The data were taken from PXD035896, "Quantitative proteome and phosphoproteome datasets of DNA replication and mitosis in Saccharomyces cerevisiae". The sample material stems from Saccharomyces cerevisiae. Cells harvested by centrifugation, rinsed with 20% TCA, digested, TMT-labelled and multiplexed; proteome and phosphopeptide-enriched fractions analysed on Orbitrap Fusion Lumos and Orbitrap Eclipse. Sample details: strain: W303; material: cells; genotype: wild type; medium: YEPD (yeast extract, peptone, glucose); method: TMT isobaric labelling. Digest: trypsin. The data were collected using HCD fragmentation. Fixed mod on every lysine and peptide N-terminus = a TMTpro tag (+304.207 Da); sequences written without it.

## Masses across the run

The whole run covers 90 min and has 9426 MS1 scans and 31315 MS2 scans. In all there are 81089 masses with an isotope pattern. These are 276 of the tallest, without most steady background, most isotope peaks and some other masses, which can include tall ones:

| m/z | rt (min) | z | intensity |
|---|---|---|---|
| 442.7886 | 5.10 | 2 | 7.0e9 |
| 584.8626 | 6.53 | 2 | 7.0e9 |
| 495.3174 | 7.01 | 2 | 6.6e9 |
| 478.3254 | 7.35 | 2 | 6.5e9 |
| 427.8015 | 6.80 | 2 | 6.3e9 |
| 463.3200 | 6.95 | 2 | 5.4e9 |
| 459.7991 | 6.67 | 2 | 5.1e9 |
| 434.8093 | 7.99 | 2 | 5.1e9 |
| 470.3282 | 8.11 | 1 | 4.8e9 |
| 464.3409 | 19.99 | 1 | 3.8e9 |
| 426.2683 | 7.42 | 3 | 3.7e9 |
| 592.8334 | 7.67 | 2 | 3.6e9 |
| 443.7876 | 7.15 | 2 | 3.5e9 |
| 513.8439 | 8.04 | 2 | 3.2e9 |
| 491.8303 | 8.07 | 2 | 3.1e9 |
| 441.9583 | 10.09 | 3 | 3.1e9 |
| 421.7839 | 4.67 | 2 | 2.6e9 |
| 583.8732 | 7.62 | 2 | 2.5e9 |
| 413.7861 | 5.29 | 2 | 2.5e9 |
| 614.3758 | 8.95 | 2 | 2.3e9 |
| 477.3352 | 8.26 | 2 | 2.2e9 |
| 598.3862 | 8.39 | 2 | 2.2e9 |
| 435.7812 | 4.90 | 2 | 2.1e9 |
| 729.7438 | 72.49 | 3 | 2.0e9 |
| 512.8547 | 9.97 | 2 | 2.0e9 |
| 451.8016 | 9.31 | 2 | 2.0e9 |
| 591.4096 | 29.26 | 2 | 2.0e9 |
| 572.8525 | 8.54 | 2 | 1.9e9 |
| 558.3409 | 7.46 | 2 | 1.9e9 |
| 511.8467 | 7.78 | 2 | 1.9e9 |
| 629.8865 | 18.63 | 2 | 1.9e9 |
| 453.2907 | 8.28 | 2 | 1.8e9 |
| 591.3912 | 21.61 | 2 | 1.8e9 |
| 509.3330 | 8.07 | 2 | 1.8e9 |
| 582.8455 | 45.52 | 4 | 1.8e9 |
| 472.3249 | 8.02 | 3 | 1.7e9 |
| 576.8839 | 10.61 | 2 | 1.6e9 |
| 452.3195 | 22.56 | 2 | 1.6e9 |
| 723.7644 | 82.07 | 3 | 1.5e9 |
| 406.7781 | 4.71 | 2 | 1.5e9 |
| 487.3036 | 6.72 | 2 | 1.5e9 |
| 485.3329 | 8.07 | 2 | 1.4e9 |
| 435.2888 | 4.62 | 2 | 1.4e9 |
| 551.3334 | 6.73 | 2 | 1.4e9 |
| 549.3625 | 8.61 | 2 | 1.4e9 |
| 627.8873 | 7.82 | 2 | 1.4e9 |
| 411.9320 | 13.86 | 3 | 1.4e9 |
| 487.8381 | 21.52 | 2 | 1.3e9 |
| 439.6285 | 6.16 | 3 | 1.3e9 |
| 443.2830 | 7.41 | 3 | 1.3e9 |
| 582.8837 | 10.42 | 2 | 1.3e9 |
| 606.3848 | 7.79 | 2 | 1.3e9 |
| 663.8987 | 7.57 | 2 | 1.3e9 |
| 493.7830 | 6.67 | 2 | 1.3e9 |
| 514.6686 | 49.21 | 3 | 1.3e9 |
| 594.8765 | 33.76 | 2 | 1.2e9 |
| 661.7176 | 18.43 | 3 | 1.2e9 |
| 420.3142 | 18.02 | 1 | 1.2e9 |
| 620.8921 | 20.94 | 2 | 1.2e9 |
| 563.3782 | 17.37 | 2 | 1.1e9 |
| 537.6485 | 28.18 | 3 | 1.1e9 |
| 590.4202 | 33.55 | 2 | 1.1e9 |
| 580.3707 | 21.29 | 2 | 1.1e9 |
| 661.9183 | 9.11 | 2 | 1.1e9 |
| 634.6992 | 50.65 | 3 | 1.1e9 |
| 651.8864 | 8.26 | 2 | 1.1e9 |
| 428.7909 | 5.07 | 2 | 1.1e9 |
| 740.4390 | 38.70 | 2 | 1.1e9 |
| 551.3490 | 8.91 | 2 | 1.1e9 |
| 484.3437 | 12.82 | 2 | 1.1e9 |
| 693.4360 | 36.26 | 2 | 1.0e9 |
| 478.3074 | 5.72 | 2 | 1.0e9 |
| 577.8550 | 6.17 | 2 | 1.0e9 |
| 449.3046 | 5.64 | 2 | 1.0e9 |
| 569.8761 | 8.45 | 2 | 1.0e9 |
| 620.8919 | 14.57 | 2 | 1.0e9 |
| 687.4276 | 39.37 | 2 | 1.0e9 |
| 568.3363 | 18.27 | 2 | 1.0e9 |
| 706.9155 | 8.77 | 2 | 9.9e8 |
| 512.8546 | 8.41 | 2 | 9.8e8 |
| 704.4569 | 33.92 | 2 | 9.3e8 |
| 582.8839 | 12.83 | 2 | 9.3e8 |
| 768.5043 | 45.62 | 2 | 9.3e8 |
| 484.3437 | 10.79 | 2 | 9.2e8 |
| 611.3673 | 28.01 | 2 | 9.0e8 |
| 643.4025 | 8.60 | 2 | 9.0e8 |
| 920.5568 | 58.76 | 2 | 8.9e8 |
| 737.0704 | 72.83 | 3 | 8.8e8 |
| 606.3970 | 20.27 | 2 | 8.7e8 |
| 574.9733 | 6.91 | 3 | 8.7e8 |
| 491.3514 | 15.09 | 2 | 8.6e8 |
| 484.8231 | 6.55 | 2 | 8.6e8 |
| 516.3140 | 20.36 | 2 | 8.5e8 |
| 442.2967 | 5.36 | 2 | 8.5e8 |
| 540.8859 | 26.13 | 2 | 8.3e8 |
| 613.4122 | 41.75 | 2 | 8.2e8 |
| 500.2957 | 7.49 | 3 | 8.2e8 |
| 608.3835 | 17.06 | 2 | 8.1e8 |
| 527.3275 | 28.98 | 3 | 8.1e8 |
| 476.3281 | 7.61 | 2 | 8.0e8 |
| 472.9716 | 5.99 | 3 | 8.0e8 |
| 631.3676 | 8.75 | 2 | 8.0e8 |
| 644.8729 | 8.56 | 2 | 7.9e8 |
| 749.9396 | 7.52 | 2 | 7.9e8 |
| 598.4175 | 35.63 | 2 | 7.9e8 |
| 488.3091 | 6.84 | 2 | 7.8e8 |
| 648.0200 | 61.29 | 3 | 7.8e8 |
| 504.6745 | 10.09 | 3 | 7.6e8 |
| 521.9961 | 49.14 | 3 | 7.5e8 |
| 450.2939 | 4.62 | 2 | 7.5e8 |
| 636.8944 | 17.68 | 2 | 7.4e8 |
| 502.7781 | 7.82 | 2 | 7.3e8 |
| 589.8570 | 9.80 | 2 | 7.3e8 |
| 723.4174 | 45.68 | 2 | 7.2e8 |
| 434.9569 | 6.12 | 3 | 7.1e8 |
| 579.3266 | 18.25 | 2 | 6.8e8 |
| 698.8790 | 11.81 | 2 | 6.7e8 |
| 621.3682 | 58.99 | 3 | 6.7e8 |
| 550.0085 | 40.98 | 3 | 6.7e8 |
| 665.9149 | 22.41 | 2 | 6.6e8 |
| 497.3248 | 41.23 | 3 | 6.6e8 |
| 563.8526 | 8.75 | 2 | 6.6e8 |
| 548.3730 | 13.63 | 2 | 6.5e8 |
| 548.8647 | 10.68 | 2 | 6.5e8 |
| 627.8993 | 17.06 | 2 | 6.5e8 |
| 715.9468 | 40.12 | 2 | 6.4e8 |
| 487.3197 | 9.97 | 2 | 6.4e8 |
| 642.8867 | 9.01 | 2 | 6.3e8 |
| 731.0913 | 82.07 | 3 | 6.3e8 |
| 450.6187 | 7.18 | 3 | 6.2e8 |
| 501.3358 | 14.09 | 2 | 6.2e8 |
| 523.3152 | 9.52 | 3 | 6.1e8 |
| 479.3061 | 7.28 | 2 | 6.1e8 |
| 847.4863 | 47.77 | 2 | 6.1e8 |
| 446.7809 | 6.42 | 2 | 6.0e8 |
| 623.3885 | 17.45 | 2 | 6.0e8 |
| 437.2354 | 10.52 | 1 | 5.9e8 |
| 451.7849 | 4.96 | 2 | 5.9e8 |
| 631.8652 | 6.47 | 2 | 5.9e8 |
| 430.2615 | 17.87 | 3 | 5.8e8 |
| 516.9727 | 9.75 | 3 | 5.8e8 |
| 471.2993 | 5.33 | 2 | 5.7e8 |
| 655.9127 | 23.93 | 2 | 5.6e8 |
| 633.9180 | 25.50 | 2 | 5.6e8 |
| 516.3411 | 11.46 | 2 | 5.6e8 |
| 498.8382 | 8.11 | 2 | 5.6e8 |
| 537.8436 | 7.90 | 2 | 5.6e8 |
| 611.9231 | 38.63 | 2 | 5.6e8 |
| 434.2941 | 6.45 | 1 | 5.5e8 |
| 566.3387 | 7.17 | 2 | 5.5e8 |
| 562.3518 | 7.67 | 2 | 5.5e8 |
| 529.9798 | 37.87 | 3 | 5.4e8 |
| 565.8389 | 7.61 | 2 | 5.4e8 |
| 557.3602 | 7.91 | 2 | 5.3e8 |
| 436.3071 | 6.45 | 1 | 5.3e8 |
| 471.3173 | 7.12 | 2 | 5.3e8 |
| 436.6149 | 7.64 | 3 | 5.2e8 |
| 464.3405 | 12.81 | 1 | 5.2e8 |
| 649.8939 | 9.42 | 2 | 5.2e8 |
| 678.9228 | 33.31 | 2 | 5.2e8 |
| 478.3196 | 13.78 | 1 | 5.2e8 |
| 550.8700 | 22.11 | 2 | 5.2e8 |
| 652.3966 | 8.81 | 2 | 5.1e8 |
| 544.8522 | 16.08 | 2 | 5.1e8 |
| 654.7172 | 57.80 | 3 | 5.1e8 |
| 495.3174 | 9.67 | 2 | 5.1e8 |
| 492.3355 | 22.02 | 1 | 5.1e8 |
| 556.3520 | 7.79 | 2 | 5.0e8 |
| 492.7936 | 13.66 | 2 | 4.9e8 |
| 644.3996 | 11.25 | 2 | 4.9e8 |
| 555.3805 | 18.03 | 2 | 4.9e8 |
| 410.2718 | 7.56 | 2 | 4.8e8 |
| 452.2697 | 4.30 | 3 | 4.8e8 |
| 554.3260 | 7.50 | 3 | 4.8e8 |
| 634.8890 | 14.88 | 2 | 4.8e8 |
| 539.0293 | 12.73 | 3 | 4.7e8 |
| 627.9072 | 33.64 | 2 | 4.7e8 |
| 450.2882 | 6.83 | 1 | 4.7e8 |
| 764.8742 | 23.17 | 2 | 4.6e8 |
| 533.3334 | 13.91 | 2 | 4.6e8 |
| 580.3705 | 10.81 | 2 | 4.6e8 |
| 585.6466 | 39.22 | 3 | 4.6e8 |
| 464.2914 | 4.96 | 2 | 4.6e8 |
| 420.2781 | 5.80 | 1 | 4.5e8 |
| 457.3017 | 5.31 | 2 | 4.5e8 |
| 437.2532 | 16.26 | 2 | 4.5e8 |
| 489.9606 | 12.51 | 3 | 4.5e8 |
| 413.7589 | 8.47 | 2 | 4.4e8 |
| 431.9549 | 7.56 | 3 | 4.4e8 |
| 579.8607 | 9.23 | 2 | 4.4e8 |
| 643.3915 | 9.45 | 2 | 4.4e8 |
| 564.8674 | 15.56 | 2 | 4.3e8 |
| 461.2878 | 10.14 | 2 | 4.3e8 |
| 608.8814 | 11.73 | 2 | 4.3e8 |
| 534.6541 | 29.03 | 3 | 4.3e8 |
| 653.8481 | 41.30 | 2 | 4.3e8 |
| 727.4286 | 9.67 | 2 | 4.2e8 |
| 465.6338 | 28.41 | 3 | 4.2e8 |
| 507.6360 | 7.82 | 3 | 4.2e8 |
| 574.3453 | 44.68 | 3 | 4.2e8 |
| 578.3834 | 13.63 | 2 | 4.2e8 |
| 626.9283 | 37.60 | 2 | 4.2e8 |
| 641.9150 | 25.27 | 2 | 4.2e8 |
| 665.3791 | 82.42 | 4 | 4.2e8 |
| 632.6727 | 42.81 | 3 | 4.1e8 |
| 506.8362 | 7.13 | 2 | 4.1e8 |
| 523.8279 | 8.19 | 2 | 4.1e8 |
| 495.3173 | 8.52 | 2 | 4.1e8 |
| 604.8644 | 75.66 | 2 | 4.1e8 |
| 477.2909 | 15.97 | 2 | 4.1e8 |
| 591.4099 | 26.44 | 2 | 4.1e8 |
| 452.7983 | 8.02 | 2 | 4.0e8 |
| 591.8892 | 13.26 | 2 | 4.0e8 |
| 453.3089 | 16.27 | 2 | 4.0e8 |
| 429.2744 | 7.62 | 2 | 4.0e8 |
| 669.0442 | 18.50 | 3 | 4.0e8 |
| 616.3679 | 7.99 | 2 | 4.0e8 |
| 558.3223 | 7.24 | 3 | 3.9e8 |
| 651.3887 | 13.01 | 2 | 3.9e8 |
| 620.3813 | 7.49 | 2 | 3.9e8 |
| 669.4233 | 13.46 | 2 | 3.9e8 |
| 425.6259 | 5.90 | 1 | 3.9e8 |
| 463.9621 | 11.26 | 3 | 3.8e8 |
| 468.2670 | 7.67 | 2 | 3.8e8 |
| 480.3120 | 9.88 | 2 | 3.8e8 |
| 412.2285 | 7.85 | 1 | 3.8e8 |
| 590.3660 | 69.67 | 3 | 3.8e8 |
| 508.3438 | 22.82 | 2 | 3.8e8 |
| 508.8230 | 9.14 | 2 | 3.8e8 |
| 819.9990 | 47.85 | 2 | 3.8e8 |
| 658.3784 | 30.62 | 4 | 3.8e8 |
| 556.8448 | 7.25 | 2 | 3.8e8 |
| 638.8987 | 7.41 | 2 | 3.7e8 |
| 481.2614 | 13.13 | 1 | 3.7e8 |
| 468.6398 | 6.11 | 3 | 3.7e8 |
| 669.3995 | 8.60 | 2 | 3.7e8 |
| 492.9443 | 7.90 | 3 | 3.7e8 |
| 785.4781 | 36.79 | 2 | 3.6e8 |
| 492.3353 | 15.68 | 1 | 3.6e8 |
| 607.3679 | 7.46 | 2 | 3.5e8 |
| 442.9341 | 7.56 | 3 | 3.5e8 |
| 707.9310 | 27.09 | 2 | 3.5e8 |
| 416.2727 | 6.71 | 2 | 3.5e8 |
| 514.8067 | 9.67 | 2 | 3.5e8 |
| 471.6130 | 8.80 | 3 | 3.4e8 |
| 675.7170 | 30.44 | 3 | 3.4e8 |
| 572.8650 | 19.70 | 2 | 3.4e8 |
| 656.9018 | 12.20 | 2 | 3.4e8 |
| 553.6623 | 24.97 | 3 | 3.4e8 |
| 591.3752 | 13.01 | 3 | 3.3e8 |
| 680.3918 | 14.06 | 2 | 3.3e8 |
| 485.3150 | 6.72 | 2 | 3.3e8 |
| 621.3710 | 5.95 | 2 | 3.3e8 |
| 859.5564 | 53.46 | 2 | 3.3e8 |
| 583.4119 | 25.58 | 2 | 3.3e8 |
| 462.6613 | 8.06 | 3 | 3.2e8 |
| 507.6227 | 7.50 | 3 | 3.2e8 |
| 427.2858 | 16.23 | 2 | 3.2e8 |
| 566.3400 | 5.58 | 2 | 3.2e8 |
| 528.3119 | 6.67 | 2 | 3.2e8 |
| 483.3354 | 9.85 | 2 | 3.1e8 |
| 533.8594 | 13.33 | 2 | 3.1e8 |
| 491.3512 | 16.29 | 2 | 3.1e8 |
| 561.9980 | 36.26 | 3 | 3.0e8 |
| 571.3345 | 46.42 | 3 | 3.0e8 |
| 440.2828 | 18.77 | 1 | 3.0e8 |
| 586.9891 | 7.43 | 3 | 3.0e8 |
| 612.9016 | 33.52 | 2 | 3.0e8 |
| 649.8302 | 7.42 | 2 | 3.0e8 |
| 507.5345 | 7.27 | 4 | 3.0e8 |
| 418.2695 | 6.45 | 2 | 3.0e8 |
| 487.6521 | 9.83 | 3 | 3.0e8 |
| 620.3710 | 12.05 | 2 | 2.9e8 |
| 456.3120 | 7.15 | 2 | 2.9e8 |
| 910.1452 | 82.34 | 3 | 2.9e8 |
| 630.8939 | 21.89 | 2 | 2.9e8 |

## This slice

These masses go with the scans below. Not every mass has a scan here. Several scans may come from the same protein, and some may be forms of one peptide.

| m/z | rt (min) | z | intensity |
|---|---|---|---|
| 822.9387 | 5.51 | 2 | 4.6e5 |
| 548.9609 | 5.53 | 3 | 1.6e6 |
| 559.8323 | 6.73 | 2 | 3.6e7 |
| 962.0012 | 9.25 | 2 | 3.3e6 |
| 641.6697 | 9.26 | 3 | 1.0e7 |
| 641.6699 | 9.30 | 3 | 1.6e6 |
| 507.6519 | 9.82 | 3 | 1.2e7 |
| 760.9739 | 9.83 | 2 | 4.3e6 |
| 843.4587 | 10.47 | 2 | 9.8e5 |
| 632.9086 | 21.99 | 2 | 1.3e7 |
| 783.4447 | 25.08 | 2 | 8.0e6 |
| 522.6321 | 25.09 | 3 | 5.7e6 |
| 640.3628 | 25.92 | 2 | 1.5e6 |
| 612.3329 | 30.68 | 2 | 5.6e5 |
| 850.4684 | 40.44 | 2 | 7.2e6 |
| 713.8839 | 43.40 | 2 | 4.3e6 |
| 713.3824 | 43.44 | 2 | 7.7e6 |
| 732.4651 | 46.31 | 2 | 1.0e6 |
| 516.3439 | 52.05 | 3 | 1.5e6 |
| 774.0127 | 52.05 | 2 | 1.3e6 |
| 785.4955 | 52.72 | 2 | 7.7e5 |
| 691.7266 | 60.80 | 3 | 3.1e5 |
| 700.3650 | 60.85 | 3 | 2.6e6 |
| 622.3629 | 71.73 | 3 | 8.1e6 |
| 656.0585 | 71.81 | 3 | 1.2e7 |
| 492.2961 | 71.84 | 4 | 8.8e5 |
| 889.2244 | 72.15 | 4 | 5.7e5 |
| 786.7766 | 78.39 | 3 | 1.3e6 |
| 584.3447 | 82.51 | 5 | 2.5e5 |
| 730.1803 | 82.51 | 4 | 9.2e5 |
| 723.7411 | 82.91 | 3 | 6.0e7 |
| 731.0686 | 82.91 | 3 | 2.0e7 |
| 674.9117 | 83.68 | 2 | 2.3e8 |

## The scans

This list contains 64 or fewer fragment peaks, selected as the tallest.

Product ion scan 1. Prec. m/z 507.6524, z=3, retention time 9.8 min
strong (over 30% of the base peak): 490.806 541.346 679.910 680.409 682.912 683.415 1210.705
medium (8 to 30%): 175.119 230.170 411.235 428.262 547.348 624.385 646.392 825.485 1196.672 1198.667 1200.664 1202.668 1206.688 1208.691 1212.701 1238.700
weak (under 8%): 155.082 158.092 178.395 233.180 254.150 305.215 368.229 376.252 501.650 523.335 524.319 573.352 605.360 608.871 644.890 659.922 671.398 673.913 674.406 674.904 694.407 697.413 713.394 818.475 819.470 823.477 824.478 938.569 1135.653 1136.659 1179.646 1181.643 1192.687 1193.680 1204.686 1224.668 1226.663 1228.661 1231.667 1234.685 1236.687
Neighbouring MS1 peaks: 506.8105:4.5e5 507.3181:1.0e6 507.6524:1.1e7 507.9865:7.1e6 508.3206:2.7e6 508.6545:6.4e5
Top candidate: AKGDIPGVR
Est. probability: 99%
Protein: Small ribosomal subunit protein uS12A (RPS23A, P0CX29)
Matched peaks: 158.09 [y1-NH3], 175.12 [y1], 254.15 [int(PGV)], 305.22 [tag ion], 376.25 [b1], 411.24 [y4-NH3], 428.26 [y4], 490.81 [b4++], 501.65 [prec-H2O+++], 524.32 [y5-NH3], 541.35 [y5], 547.35 [b5++], 573.35 [y8++], 605.36 [int(KGD)], 624.39 [b7++], 673.91 [b8++], 713.39 [y7]

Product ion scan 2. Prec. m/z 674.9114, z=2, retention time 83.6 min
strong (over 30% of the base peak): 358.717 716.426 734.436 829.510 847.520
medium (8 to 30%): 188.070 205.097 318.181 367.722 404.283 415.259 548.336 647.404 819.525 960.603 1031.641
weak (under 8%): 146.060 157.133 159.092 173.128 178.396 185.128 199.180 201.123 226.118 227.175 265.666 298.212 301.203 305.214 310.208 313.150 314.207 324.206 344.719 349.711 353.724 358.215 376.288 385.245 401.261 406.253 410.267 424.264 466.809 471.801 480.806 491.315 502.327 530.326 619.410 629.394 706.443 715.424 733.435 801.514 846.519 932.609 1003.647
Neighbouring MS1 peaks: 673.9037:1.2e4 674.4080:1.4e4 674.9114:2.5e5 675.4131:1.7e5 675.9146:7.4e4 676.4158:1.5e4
Top candidate: VSGVSLLALW
Est. probability: 99%
Protein: Small ribosomal subunit protein uS12A (RPS23A, P0CX29)
Matched peaks: 157.13 [int(LA-CO)], 159.09 [immonium W], 173.13 [int(SL-CO)], 185.13 [int(LA)], 199.18 [int(LL-CO)], 201.12 [int(SL)], 205.10 [y1], 227.18 [int(LL)], 298.21 [int(LLA)], 305.21 [tag ion], 314.21 [int(SLL)], 318.18 [y2], 376.29 [a1], 385.25 [int(SLLA)], 404.28 [b1], 491.32 [b2], 530.33 [b3-H2O], 548.34 [b3], 619.41 [a4], 629.39 [b4-H2O], 647.40 [b4], 706.44 [a5], 716.43 [b5-H2O], 734.44 [b5], 819.53 [a6], 829.51 [b6-H2O], 847.52 [b6], 932.61 [a7], 960.60 [b7], 1003.65 [a8], 1031.64 [b8]

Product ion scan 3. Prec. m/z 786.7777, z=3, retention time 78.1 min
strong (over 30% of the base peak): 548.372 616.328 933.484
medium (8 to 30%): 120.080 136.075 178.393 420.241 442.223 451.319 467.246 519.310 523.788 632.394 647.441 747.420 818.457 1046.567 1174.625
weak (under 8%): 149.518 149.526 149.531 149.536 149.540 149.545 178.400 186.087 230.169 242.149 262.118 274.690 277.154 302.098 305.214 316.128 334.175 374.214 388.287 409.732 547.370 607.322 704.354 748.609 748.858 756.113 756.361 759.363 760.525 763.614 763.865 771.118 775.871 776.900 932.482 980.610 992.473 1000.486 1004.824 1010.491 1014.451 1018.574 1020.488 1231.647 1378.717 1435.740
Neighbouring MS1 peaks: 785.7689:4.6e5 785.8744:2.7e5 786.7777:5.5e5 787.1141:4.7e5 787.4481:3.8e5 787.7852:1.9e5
Top candidate: DVIDADLQGFGYLVPK
Est. probability: 99%
Protein: Protoporphyrinogen oxidase (HEM14, P40012)
Matched peaks: 120.08 [immonium F], 136.08 [immonium Y], 186.09 [int(QG)], 242.15 [int(LQ)], 262.12 [int(GFG)], 274.69 [y2++], 277.15 [int(YL)], 302.10 [int(DAD)], 305.21 [tag ion], 334.18 [int(GYL)], 420.24 [b1], 451.32 [y1], 519.31 [b2], 548.37 [y2], 632.39 [b3], 647.44 [y3], 747.42 [b4], 760.53 [y4], 818.46 [b5], 933.48 [b6], 980.61 [y6], 1018.57 [a7], 1046.57 [b7], 1174.63 [b8], 1231.65 [b9], 1378.72 [b10], 1435.74 [b11]

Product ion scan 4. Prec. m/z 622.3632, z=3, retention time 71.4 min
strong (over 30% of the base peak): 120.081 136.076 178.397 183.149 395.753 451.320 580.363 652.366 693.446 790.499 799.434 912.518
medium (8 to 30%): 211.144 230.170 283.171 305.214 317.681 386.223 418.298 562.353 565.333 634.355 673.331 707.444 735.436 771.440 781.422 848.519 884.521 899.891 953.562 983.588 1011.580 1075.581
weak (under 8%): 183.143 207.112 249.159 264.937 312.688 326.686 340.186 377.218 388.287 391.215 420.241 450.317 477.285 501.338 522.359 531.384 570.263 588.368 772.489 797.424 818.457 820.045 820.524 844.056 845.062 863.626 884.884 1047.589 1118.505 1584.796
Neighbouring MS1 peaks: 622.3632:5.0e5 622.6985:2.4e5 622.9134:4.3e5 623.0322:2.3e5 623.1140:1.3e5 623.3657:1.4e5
Top candidate: LM(+15.99)SFLYPLEK
Est. probability: 99%
Protein: Large ribosomal subunit protein bL28m (MRPL24, P36525)
Matched peaks: 120.08 [immonium F], 136.08 [immonium Y], 183.15 [int(PL-CO)], 211.14 [int(PL)], 305.21 [tag ion], 340.19 [int(PLE)], 395.75 [y4++], 418.30 [b1], 451.32 [y1], 477.29 [y5++], 501.34 [b2-CH4SO], 562.35 [y2-H2O], 565.33 [b2], 580.36 [y2], 588.37 [b3-CH4SO], 634.36 [b3-H2O], 652.37 [b3], 693.45 [y3], 735.44 [b4-CH4SO], 771.44 [a4], 772.49 [y4-H2O], 781.42 [b4-H2O], 790.50 [y4], 799.43 [b4], 848.52 [b5-CH4SO], 884.52 [a5], 912.52 [b5], 953.56 [y5], 1011.58 [b6-CH4SO], 1047.59 [a6], 1075.58 [b6]

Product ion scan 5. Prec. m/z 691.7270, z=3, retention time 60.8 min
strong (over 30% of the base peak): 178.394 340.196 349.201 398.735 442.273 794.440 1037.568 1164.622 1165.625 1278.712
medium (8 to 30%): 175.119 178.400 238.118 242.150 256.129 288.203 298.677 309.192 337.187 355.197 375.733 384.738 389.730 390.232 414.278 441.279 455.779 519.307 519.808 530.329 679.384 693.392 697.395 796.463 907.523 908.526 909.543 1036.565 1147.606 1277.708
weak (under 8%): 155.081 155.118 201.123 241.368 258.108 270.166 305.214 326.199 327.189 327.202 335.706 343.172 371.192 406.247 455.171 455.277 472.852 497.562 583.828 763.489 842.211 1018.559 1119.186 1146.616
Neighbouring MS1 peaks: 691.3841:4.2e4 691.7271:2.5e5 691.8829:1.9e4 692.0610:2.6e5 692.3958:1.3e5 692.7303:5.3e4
Top candidate: HPGTVIQELTYLELR
Est. probability: 99%
Protein: General negative regulator of transcription subunit 2 (CDC36, P06100)
Matched peaks: 155.08 [int(PG)], 175.12 [y1], 201.12 [int(TV)], 238.12 [int(PGT-H2O)], 242.15 [int(IQ)], 256.13 [int(PGT)], 258.11 [int(QE)], 270.17 [b2++], 288.20 [y2], 298.68 [b3++], 305.21 [tag ion], 340.20 [b4-H2O++], 349.20 [b4++], 355.20 [int(PGTV)], 371.19 [int(IQE)], 389.73 [b5-H2O++], 398.74 [b5++], 414.28 [a1], 442.27 [b1], 455.28 [b6++], 519.31 [b7++], 530.33 [y4], 583.83 [b8++], 679.38 [b4-H2O], 693.39 [y5], 697.40 [b4], 794.44 [y6], 796.46 [b5], 907.52 [y7], 908.53 [y7 M+1], 909.54 [b6], 1018.56 [y8-H2O], 1036.57 [y8], 1146.62 [y9-H2O], 1147.61 [y9-NH3], 1164.62 [y9], 1277.71 [y10]

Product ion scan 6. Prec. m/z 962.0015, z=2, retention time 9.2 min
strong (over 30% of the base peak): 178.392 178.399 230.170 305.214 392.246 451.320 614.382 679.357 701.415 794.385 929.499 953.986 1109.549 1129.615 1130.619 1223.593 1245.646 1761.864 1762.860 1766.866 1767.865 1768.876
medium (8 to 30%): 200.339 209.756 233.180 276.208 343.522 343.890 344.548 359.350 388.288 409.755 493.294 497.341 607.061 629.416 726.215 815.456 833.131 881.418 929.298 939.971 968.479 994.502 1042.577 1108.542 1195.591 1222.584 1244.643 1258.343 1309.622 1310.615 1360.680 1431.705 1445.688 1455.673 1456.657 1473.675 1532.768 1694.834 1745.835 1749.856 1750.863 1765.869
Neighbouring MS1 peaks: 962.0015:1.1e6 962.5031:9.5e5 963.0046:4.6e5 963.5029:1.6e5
Top candidate: STADDSLNNSYK
Est. probability: 99%
Protein: Mitochondrial genome maintenance protein MGM101 (MGM101, P32787)
Matched peaks: 305.21 [tag ion], 392.25 [b1], 451.32 [y1], 493.29 [b2], 614.38 [y2], 679.36 [b4], 701.42 [y3], 794.39 [b5], 815.46 [y4], 881.42 [b6], 929.50 [y5], 994.50 [b7], 1042.58 [y6], 1108.54 [b8], 1109.55 [b8 M+1], 1129.62 [y7], 1222.58 [b9], 1244.64 [y8], 1309.62 [b10], 1310.62 [b10 M+1]

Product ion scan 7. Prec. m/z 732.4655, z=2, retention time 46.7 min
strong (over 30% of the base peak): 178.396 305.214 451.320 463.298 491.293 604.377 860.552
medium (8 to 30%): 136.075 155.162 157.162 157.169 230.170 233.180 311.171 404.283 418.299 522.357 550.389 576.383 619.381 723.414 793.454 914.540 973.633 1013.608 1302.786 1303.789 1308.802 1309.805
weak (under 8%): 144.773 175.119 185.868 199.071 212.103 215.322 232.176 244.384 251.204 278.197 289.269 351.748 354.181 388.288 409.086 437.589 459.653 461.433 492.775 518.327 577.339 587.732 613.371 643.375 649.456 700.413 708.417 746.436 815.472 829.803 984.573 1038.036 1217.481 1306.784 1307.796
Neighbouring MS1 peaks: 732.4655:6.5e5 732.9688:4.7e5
Top candidate: WLPNVVK
Est. probability: 95%
Protein: Large ribosomal subunit protein bL28m (MRPL24, P36525)
Matched peaks: 212.10 [int(PN)], 305.21 [tag ion], 311.17 [int(PNV)], 451.32 [y1], 463.30 [a1], 491.29 [b1], 550.39 [y2], 576.38 [a2], 604.38 [b2], 649.46 [y3], 815.47 [b4], 860.55 [y5], 914.54 [b5], 973.63 [y6], 1013.61 [b6]

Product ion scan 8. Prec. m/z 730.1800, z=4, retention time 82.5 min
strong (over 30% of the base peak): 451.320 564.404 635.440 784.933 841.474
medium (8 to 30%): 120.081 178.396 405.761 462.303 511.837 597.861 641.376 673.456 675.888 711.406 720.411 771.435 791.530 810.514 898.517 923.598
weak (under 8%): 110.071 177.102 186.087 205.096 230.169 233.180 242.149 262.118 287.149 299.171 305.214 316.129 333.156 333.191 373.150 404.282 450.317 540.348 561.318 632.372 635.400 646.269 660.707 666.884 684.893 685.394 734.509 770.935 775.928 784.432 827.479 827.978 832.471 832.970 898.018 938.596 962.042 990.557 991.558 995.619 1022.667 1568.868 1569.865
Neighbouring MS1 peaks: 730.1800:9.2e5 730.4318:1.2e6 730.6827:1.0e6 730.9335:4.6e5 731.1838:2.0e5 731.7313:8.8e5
Top candidate: VVGLHIVGDSSAEILQGFGVAIK
Est. probability: 99%
Protein: Glutathione reductase (GLR1, P41921)
Matched peaks: 110.07 [immonium H], 120.08 [immonium F], 177.10 [int(GF-CO)], 186.09 [int(QG)], 205.10 [int(GF)], 242.15 [int(LQ)], 262.12 [int(GFG)], 299.17 [int(LQG)], 305.21 [tag ion], 333.16 [int(QGF)], 404.28 [b1], 405.76 [b5++], 451.32 [y1], 462.30 [b6++], 511.84 [b7++], 540.35 [b8++], 564.40 [y2], 597.86 [b9++], 632.37 [b10-H2O++], 635.44 [y3], 641.38 [b10++], 673.46 [b4], 675.89 [b11-H2O++], 684.89 [b11++], 685.39 [b11++ M+1], 711.41 [b12-H2O++], 720.41 [b12++], 734.51 [y4], 775.93 [b13-H2O++], 784.93 [b13++], 791.53 [y5], 810.51 [b5], 832.47 [b14-H2O++], 832.97 [b14-H2O++ M+1], 841.47 [b14++], 898.02 [b15++], 923.60 [b6], 938.60 [y6], 962.04 [b16++], 990.56 [b17++], 995.62 [y7], 1022.67 [b7], 1568.87 [b13], 1569.87 [b13 M+1]

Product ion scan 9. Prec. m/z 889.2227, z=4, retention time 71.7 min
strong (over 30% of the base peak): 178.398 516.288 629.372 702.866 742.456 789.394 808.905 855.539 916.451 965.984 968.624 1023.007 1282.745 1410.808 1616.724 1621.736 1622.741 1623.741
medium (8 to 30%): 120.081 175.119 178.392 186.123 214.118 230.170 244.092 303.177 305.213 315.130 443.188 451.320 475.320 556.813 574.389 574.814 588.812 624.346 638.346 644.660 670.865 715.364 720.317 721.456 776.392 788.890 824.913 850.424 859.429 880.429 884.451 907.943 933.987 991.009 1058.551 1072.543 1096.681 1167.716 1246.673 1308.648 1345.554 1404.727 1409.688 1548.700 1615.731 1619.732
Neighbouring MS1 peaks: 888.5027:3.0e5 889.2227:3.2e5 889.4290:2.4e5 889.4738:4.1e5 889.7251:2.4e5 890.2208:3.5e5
Top candidate: GIVFM(+15.99)NGHVEPDTNVNVQDAQLLLLNVQR
Est. probability: 99%
Protein: Protein ATP11, mitochondrial (ATP11, P32453)
Matched peaks: 120.08 [immonium F], 175.12 [y1], 186.12 [int(NV-CO)], 214.12 [int(NV)], 244.09 [int(QD)], 303.18 [y2], 305.21 [tag ion], 315.13 [int(QDA)], 443.19 [int(QDAQ)], 475.32 [b2], 516.29 [y4], 574.39 [b3], 588.81 [b8++], 629.37 [y5], 638.35 [b9++], 702.87 [b10++], 721.46 [b4], 742.46 [y6], 808.91 [b12++], 850.42 [b13-H2O++], 855.54 [y7], 859.43 [b13++], 907.94 [b14-NH3++], 916.45 [b14++], 965.98 [b15++], 968.62 [y8], 1023.01 [b16++], 1072.54 [b17++], 1096.68 [y9], 1167.72 [y10], 1282.75 [y11], 1404.73 [b10], 1410.81 [y12]

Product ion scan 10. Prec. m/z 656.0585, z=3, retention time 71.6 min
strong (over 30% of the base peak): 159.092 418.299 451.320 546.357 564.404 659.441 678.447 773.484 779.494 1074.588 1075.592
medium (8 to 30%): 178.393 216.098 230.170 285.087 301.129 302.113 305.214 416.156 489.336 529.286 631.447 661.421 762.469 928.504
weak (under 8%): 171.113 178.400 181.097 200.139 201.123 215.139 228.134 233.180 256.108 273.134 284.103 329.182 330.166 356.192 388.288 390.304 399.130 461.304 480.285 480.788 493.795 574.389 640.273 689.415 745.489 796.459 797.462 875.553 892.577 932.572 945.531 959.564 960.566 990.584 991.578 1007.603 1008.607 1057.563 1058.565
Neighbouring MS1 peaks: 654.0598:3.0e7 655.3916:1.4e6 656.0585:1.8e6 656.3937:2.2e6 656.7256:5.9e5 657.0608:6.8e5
Top candidate: IAGLNWDITNLK
Est. probability: 99%
Protein: Cold sensitive U2 snRNA suppressor 1 (CUS1, Q02554)
Matched peaks: 159.09 [immonium W], 171.11 [int(GL)], 200.14 [int(LN-CO)], 215.14 [int(IT)], 216.10 [int(TN)], 228.13 [int(LN)], 273.13 [int(NW-CO)], 301.13 [int(NW)], 302.11 [int(WD)], 305.21 [tag ion], 329.18 [int(ITN)], 330.17 [int(DIT)], 356.19 [int(AGLN)], 390.30 [a1], 416.16 [int(NWD)], 418.30 [b1], 451.32 [y1], 489.34 [b2], 546.36 [b3], 564.40 [y2], 631.45 [a4], 659.44 [b4], 661.42 [y3-NH3], 678.45 [y3], 745.49 [a5], 762.47 [y4-NH3], 773.48 [b5], 779.49 [y4], 875.55 [y5-NH3], 892.58 [y5], 959.56 [b6], 960.57 [b6 M+1], 990.58 [y6-NH3], 1007.60 [y6], 1008.61 [y6 M+1], 1057.56 [b7-NH3], 1074.59 [b7], 1075.59 [b7 M+1]

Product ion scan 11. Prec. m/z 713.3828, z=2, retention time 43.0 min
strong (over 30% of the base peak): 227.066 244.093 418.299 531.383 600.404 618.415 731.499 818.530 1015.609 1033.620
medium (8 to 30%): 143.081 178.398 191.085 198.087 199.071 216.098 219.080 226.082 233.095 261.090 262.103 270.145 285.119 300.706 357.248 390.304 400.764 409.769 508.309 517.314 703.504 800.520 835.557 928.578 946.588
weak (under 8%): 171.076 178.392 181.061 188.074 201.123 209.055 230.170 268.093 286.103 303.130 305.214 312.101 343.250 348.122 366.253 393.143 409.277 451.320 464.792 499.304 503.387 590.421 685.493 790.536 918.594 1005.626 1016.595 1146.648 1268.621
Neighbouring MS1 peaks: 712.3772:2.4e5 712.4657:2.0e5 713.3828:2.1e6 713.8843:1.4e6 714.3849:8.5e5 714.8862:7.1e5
Top candidate: LISLSQSMEN
Est. probability: 99%
Protein: Protein ATP11, mitochondrial (ATP11, P32453)
Matched peaks: 191.09 [int(SM-CO)], 198.09 [int(SQ-H2O)], 201.12 [int(IS)], 216.10 [int(SQ)], 219.08 [int(SM)], 233.10 [int(ME-CO)], 244.09 [y2-H2O], 261.09 [int(ME)], 262.10 [y2], 285.12 [int(SQS-H2O)], 303.13 [int(SQS)], 305.21 [tag ion], 348.12 [int(SME)], 390.30 [a1], 393.14 [y3], 418.30 [b1], 503.39 [a2], 531.38 [b2], 590.42 [a3], 600.40 [b3-H2O], 618.42 [b3], 703.50 [a4], 731.50 [b4], 790.54 [a5], 800.52 [b5-H2O], 818.53 [b5], 918.59 [a6], 928.58 [b6-H2O], 946.59 [b6], 1005.63 [a7], 1015.61 [b7-H2O], 1016.60 [b7-NH3], 1033.62 [b7], 1146.65 [b8-H2O]

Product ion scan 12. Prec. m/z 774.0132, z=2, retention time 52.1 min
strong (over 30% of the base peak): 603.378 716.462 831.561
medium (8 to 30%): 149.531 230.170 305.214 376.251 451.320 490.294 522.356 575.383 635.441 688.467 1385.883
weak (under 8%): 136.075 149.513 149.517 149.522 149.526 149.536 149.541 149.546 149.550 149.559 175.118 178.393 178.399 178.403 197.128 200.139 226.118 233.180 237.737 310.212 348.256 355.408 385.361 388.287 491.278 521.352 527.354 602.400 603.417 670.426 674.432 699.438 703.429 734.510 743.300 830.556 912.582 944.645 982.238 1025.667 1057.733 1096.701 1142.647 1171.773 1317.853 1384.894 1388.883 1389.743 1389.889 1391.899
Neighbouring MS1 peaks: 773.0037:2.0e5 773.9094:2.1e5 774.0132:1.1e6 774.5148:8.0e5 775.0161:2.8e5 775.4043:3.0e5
Top candidate: ANLIPVIAK
Est. probability: 99%
Protein: Cell division control protein 12 (CDC12, P32468)
Matched peaks: 197.13 [int(PV)], 305.21 [tag ion], 310.21 [int(IPV)], 348.26 [a1], 376.25 [b1], 451.32 [y1], 490.29 [b2], 522.36 [y2], 575.38 [a3], 603.38 [b3], 635.44 [y3], 688.47 [a4], 699.44 [b4-NH3], 716.46 [b4], 734.51 [y4], 831.56 [y5], 912.58 [b6], 944.65 [y6], 1025.67 [b7], 1057.73 [y7], 1096.70 [b8], 1171.77 [y8]

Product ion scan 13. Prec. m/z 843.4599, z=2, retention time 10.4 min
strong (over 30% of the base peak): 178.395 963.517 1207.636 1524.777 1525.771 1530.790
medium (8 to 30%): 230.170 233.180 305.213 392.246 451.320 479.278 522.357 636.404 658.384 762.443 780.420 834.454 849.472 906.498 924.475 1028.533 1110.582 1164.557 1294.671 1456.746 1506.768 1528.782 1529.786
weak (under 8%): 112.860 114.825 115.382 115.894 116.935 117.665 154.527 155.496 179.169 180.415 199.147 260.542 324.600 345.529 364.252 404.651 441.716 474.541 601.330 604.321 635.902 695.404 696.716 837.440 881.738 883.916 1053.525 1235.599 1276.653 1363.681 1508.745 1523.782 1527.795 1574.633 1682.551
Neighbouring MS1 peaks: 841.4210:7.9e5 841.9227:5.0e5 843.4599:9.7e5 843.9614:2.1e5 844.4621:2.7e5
Top candidate: SSPFGGSSH(+15.99)AK
Est. probability: 75%
Protein: Small ribosomal subunit protein uS12A (RPS23A, P0CX29), if the peptide is right
Matched peaks: 305.21 [tag ion], 364.25 [a1], 392.25 [b1], 451.32 [y1], 479.28 [b2], 522.36 [y2], 604.32 [y9++], 658.38 [y3-NH3], 762.44 [y4], 780.42 [b5], 834.45 [prec-H2O++], 837.44 [b6], 849.47 [y5], 906.50 [y6], 924.48 [b7], 963.52 [y7], 1110.58 [y8], 1164.56 [b9], 1207.64 [y9], 1235.60 [b10], 1276.65 [y10-H2O], 1294.67 [y10]

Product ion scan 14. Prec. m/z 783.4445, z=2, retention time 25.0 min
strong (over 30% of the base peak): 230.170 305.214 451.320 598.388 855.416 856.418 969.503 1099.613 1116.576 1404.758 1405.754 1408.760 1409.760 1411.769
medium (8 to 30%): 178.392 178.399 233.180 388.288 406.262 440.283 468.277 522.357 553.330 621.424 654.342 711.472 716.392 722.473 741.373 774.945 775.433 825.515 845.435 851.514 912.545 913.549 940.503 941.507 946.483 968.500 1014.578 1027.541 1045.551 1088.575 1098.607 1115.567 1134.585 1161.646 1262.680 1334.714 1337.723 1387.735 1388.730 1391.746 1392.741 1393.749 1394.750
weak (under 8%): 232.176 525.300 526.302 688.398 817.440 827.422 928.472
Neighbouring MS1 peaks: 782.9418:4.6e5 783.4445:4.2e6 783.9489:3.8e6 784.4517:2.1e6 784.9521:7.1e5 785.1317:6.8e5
Top candidate: YGESNIFK
Est. probability: 99%
Protein: Large ribosomal subunit protein bL28m (MRPL24, P36525)
Matched peaks: 305.21 [tag ion], 440.28 [a1], 451.32 [y1], 468.28 [b1], 525.30 [b2], 598.39 [y2], 654.34 [b3], 711.47 [y3], 741.37 [b4], 825.52 [y4], 827.42 [a5], 855.42 [b5], 912.55 [y5], 940.50 [a6], 968.50 [b6], 1098.61 [y7], 1115.57 [b7]

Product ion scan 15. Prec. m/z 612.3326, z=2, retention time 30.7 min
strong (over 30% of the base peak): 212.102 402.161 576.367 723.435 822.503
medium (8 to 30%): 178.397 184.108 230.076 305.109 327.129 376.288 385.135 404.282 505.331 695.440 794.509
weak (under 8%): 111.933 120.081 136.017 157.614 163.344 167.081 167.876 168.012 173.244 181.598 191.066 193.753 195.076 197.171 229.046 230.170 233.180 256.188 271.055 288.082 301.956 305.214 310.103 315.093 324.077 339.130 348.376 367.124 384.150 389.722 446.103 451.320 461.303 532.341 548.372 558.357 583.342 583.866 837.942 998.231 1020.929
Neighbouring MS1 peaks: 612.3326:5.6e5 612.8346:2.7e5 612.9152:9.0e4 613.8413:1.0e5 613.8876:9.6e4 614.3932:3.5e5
Top candidate: VTAFVPNDG
Est. probability: 99%
Protein: Small ribosomal subunit protein uS12A (RPS23A, P0CX29)
Matched peaks: 120.08 [immonium F], 184.11 [int(PN-CO)], 191.07 [y2], 212.10 [int(PN)], 230.08 [int(ND)], 288.08 [y3-NH3], 305.11 [y3], 305.21 [tag ion], 327.13 [int(PND)], 376.29 [a1], 384.15 [y4-H2O], 385.14 [y4-NH3], 402.16 [y4], 404.28 [b1], 505.33 [b2], 548.37 [a3], 558.36 [b3-H2O], 576.37 [b3], 695.44 [a4], 723.44 [b4], 794.51 [a5], 822.50 [b5]

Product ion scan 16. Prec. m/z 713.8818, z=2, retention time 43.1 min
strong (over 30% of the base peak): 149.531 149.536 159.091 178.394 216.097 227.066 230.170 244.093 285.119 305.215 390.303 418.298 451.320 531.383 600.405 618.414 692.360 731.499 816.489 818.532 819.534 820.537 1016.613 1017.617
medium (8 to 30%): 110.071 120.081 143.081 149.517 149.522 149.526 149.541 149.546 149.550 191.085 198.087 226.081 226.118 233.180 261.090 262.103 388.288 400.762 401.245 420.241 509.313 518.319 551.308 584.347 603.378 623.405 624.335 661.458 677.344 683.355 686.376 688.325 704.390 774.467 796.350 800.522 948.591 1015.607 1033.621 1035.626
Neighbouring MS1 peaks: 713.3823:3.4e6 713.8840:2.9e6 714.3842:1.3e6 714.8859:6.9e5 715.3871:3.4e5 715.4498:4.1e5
Top candidate: LISLSQSMEN picked at isotope +1
Est. probability: 99%
Protein: Protein ATP11, mitochondrial (ATP11, P32453)
Matched peaks: 244.09 [y2-H2O], 262.10 [y2], 305.22 [tag ion], 390.30 [a1], 418.30 [b1], 531.38 [b2], 600.41 [b3-H2O], 618.41 [b3], 731.50 [b4], 800.52 [b5-H2O], 818.53 [b5], 819.53 [b5 M+1], 1015.61 [b7-H2O], 1016.61 [b7-H2O M+1], 1017.62 [b7-H2O M+2], 1033.62 [b7]

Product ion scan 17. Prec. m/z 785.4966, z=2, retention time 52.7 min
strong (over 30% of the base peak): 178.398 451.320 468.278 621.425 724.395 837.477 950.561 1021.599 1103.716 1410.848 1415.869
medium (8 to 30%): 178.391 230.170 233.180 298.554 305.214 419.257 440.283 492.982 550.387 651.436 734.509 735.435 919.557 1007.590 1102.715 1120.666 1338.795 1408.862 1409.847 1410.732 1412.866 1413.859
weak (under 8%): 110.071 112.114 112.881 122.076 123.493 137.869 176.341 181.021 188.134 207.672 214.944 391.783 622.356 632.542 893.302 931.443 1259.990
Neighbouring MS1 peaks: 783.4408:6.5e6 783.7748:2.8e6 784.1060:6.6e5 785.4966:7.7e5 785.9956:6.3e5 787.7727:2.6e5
Top candidate: YPGLLASIK
Est. probability: 55%
Protein: Cold sensitive U2 snRNA suppressor 1 (CUS1, Q02554), if the peptide is right
Matched peaks: 305.21 [tag ion], 440.28 [a1], 451.32 [y1], 468.28 [b1], 622.36 [b3], 651.44 [y3], 735.44 [b4], 919.56 [b6], 1102.72 [y8]

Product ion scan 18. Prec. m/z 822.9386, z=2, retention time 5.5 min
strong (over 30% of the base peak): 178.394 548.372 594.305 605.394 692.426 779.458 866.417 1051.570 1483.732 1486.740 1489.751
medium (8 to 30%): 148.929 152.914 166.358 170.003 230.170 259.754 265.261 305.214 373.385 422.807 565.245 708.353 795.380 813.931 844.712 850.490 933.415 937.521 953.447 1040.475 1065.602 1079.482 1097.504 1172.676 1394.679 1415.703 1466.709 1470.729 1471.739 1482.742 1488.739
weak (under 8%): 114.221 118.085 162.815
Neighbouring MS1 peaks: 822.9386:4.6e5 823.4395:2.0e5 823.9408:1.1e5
Top candidate: SSDNSASSGPK
Est. probability: 99%
Protein: Glutamine--tRNA ligase (GLN4, P13188)
Matched peaks: 305.21 [tag ion], 548.37 [y2], 594.31 [b3], 605.39 [y3], 692.43 [y4], 708.35 [b4], 779.46 [y5], 795.38 [b5], 813.93 [prec-H2O++], 850.49 [y6], 866.42 [b6], 937.52 [y7], 953.45 [b7], 1040.48 [b8], 1051.57 [y8], 1097.50 [b9]

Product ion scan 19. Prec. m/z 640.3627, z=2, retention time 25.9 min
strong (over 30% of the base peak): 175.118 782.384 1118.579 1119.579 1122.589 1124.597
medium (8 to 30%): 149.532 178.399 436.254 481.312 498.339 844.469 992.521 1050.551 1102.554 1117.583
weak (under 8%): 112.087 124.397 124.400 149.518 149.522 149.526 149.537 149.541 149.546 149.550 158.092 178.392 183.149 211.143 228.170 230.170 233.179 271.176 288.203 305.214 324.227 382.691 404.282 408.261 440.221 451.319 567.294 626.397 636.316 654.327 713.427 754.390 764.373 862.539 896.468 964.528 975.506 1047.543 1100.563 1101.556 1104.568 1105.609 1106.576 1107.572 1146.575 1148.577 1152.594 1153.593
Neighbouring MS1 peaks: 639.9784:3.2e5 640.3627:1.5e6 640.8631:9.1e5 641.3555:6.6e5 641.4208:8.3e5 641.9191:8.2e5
Top candidate: MMSQPLLR
Est. probability: 99%
Protein: Small ribosomal subunit protein mS26 (PET123, P17558)
Matched peaks: 112.09 [immonium R-NH3], 158.09 [y1-NH3], 175.12 [y1], 271.18 [y2-NH3], 288.20 [y2], 305.21 [tag ion], 324.23 [int(PLL)], 408.26 [a1], 436.25 [b1], 481.31 [y4-NH3], 498.34 [y4], 567.29 [b2], 626.40 [y5], 636.32 [b3-H2O], 654.33 [b3], 713.43 [y6], 754.39 [a4], 764.37 [b4-H2O], 782.38 [b4], 844.47 [y7], 964.53 [a6], 992.52 [b6], 1105.61 [b7]

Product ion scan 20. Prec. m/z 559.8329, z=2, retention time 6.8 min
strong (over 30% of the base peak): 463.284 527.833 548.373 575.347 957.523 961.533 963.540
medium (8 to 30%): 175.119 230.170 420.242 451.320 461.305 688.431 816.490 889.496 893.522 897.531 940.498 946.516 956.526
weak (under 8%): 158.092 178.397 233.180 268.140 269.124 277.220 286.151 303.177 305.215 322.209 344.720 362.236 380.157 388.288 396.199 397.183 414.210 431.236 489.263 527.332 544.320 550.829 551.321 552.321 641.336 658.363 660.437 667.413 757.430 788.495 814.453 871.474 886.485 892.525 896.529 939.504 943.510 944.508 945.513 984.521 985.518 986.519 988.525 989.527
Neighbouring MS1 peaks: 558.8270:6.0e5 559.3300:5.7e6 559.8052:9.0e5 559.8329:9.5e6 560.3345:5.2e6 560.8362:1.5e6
Top candidate: GVNIQQR
Est. probability: 99%
Protein: Small ribosomal subunit protein mS41 (FYV4, P38783)
Matched peaks: 158.09 [y1-NH3], 175.12 [y1], 286.15 [y2-NH3], 303.18 [y2], 305.22 [tag ion], 362.24 [b1], 414.21 [y3-NH3], 431.24 [y3], 461.31 [b2], 544.32 [y4], 550.83 [prec-H2O++], 551.32 [prec-NH3++], 575.35 [b3], 641.34 [y5-NH3], 658.36 [y5], 660.44 [a4], 688.43 [b4], 757.43 [y6], 788.50 [a5], 816.49 [b5]

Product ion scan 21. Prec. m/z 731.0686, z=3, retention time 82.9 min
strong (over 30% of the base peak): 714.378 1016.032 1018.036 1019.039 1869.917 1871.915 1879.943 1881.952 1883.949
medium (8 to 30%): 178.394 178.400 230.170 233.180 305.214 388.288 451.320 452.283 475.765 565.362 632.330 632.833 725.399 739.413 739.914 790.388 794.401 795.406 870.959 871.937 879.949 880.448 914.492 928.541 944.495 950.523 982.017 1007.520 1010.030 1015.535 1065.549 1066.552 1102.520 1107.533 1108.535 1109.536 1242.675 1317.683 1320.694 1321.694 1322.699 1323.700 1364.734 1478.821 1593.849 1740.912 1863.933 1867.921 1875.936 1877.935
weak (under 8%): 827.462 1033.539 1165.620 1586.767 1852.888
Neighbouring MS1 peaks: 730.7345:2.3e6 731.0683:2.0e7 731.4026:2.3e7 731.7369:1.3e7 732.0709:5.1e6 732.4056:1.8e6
Top candidate: FFDISLVDSYLNK with a sodium ion in place of a proton (+21.982 Da); the site is not settled
Est. probability: 90%
Protein: Small ribosomal subunit protein mS26 (PET123, P17558)
Matched peaks: 305.21 [tag ion], 451.32 [y1], 452.28 [b1], 565.36 [y2], 714.38 [b3], 725.40 [prec-NH3+++], 739.41 [y10++], 739.91 [y10++ M+1], 827.46 [b4], 914.49 [b5], 928.54 [y5], 1065.55 [y6], 1066.55 [y6 M+1], 1364.73 [y9]

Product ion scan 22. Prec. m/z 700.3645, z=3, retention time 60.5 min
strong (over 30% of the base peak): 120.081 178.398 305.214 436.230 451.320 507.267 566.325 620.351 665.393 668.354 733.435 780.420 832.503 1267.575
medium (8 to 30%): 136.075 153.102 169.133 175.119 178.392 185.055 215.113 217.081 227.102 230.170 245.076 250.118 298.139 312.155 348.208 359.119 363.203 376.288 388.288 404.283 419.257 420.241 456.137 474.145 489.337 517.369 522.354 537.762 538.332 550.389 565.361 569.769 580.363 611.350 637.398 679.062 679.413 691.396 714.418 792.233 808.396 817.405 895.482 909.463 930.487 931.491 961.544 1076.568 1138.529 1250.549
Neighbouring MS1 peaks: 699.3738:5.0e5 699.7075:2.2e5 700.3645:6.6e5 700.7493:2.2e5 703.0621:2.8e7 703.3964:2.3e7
Top candidate: NFVDENDEVLLAGFGR
Est. probability: 99%
Protein: Small ribosomal subunit protein uS12A (RPS23A, P0CX29)
Matched peaks: 120.08 [immonium F], 175.12 [y1], 215.11 [y2-NH3], 217.08 [int(DE-CO)], 245.08 [int(DE)], 305.21 [tag ion], 359.12 [int(DEN)], 419.26 [b1], 436.23 [y4], 474.15 [int(DEND)], 507.27 [y5], 538.33 [a2], 566.33 [b2], 620.35 [y6], 637.40 [a3], 665.39 [b3], 733.44 [y7], 780.42 [b4], 832.50 [y8], 909.46 [b5], 961.54 [y9], 1076.57 [y10], 1138.53 [b7], 1250.55 [b8-NH3], 1267.58 [b8]

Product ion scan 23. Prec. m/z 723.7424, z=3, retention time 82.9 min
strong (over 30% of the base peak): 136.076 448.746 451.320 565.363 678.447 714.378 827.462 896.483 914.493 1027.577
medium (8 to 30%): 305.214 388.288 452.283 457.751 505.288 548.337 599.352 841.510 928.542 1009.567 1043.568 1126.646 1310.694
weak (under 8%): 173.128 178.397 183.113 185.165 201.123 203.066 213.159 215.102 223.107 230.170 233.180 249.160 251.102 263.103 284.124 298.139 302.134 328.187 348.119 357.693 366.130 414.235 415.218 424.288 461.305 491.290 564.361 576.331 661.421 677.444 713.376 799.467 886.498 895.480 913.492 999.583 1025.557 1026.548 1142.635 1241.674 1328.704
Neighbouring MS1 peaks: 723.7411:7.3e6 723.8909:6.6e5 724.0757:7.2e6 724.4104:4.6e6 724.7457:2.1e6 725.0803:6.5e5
Relative to scan 21, this peptide measures about 21.98 Da lighter. The peaks in common include scan 21's b1, b3, b4, b5, y1, y2 and y5. Shifted by that mass: scan 21's y6 to 1043.57.
Top candidate: FFDISLVDSYLNK
Est. probability: 99%
Protein: Small ribosomal subunit protein mS26 (PET123, P17558)
Matched peaks: 136.08 [immonium Y], 173.13 [int(IS-CO)], 183.11 [int(IS-H2O)], 185.17 [int(LV-CO)], 201.12 [int(IS)], 203.07 [int(DS)], 213.16 [int(LV)], 215.10 [int(VD)], 223.11 [int(SY-CO)], 251.10 [int(SY)], 263.10 [int(FD)], 284.12 [int(VDS-H2O)], 302.13 [int(VDS)], 305.21 [tag ion], 328.19 [int(LVD)], 348.12 [int(DSY-H2O)], 366.13 [int(DSY)], 415.22 [int(SLVD)], 424.29 [a1], 451.32 [y1], 452.28 [b1], 548.34 [y2-NH3], 565.36 [y2], 599.35 [b2], 661.42 [y3-NH3], 678.45 [y3], 714.38 [b3], 799.47 [a4], 827.46 [b4], 841.51 [y4], 886.50 [a5], 896.48 [b5-H2O], 914.49 [b5], 928.54 [y5], 999.58 [a6], 1009.57 [b6-H2O], 1025.56 [y6-H2O], 1026.55 [y6-NH3], 1027.58 [b6], 1043.57 [y6], 1126.65 [b7], 1142.64 [y7], 1241.67 [b8], 1310.69 [b9-H2O], 1328.70 [b9]

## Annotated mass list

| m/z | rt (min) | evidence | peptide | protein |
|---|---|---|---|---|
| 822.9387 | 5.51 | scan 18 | SSDNSASSGPK | GLN4 |
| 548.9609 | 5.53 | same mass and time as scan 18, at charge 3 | SSDNSASSGPK | GLN4 |
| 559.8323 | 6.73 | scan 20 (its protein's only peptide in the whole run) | GVNIQQR | FYV4 (rests on one peptide) |
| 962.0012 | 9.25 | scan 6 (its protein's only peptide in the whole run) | STADDSLNNSYK | MGM101 (rests on one peptide) |
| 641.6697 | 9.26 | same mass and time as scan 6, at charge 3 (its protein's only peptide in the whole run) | STADDSLNNSYK | MGM101 (rests on one peptide) |
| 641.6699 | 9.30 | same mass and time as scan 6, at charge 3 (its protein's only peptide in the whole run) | STADDSLNNSYK | MGM101 (rests on one peptide) |
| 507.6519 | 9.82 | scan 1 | AKGDIPGVR | RPS23A |
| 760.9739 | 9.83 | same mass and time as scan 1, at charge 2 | AKGDIPGVR | RPS23A |
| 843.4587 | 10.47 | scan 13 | SSPFGGSSH(+15.99)AK (uncertain) | RPS23A, if the peptide is right |
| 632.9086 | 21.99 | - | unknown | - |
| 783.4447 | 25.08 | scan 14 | YGESNIFK | MRPL24 |
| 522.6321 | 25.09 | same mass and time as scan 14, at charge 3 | YGESNIFK | MRPL24 |
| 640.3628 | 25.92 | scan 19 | MMSQPLLR | PET123 |
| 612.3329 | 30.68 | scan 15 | VTAFVPNDG | RPS23A |
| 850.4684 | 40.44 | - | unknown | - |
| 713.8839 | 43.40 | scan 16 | LISLSQSMEN picked at isotope +1 | ATP11 |
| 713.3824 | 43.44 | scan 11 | LISLSQSMEN | ATP11 |
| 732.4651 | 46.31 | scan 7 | WLPNVVK | MRPL24 |
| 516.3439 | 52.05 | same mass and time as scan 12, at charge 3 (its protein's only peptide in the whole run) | ANLIPVIAK | CDC12 (rests on one peptide) |
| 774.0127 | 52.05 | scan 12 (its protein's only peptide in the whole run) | ANLIPVIAK | CDC12 (rests on one peptide) |
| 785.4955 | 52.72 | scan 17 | YPGLLASIK (uncertain) | CUS1, if the peptide is right |
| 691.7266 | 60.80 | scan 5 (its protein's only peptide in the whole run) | HPGTVIQELTYLELR | CDC36 (rests on one peptide) |
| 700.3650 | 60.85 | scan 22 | NFVDENDEVLLAGFGR | RPS23A |
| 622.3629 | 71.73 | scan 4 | LM(+15.99)SFLYPLEK | MRPL24 |
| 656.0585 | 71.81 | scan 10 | IAGLNWDITNLK | CUS1 |
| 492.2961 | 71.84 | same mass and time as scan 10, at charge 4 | IAGLNWDITNLK | CUS1 |
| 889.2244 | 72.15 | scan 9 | GIVFM(+15.99)NGHVEPDTNVNVQDAQLLLLNVQR | ATP11 |
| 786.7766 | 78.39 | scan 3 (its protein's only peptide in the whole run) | DVIDADLQGFGYLVPK | HEM14 (rests on one peptide) |
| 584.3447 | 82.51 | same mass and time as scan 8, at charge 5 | VVGLHIVGDSSAEILQGFGVAIK | GLR1 |
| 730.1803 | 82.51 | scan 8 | VVGLHIVGDSSAEILQGFGVAIK | GLR1 |
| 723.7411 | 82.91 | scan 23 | FFDISLVDSYLNK | PET123 |
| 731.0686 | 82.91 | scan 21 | FFDISLVDSYLNK plus a sodium ion in place of a proton (+21.982 Da), site not determined | PET123 |
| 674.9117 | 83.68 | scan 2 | VSGVSLLALW | RPS23A |

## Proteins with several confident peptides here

- Scans 1, 2, 15 and 22: 4 peptides of Small ribosomal subunit protein uS12A (RPS23A, P0CX29). These scans cover residues 83-91, 94-109, 113-121 and 127-136 of its 145 residues. Scan 13 may belong here too.
- Scans 4, 7 and 14: 3 peptides of Large ribosomal subunit protein bL28m (MRPL24, P36525). These scans cover residues 60-67, 96-102 and 206-215 of its 258 residues.
- Scans 9, 11 and 16: 2 peptides of Protein ATP11, mitochondrial (ATP11, P32453). These scans cover residues 247-275 and 309-318 of its 318 residues.
- Scans 19, 21 and 23: 2 peptides of Small ribosomal subunit protein mS26 (PET123, P17558). These scans cover residues 159-166 and 274-286 of its 318 residues.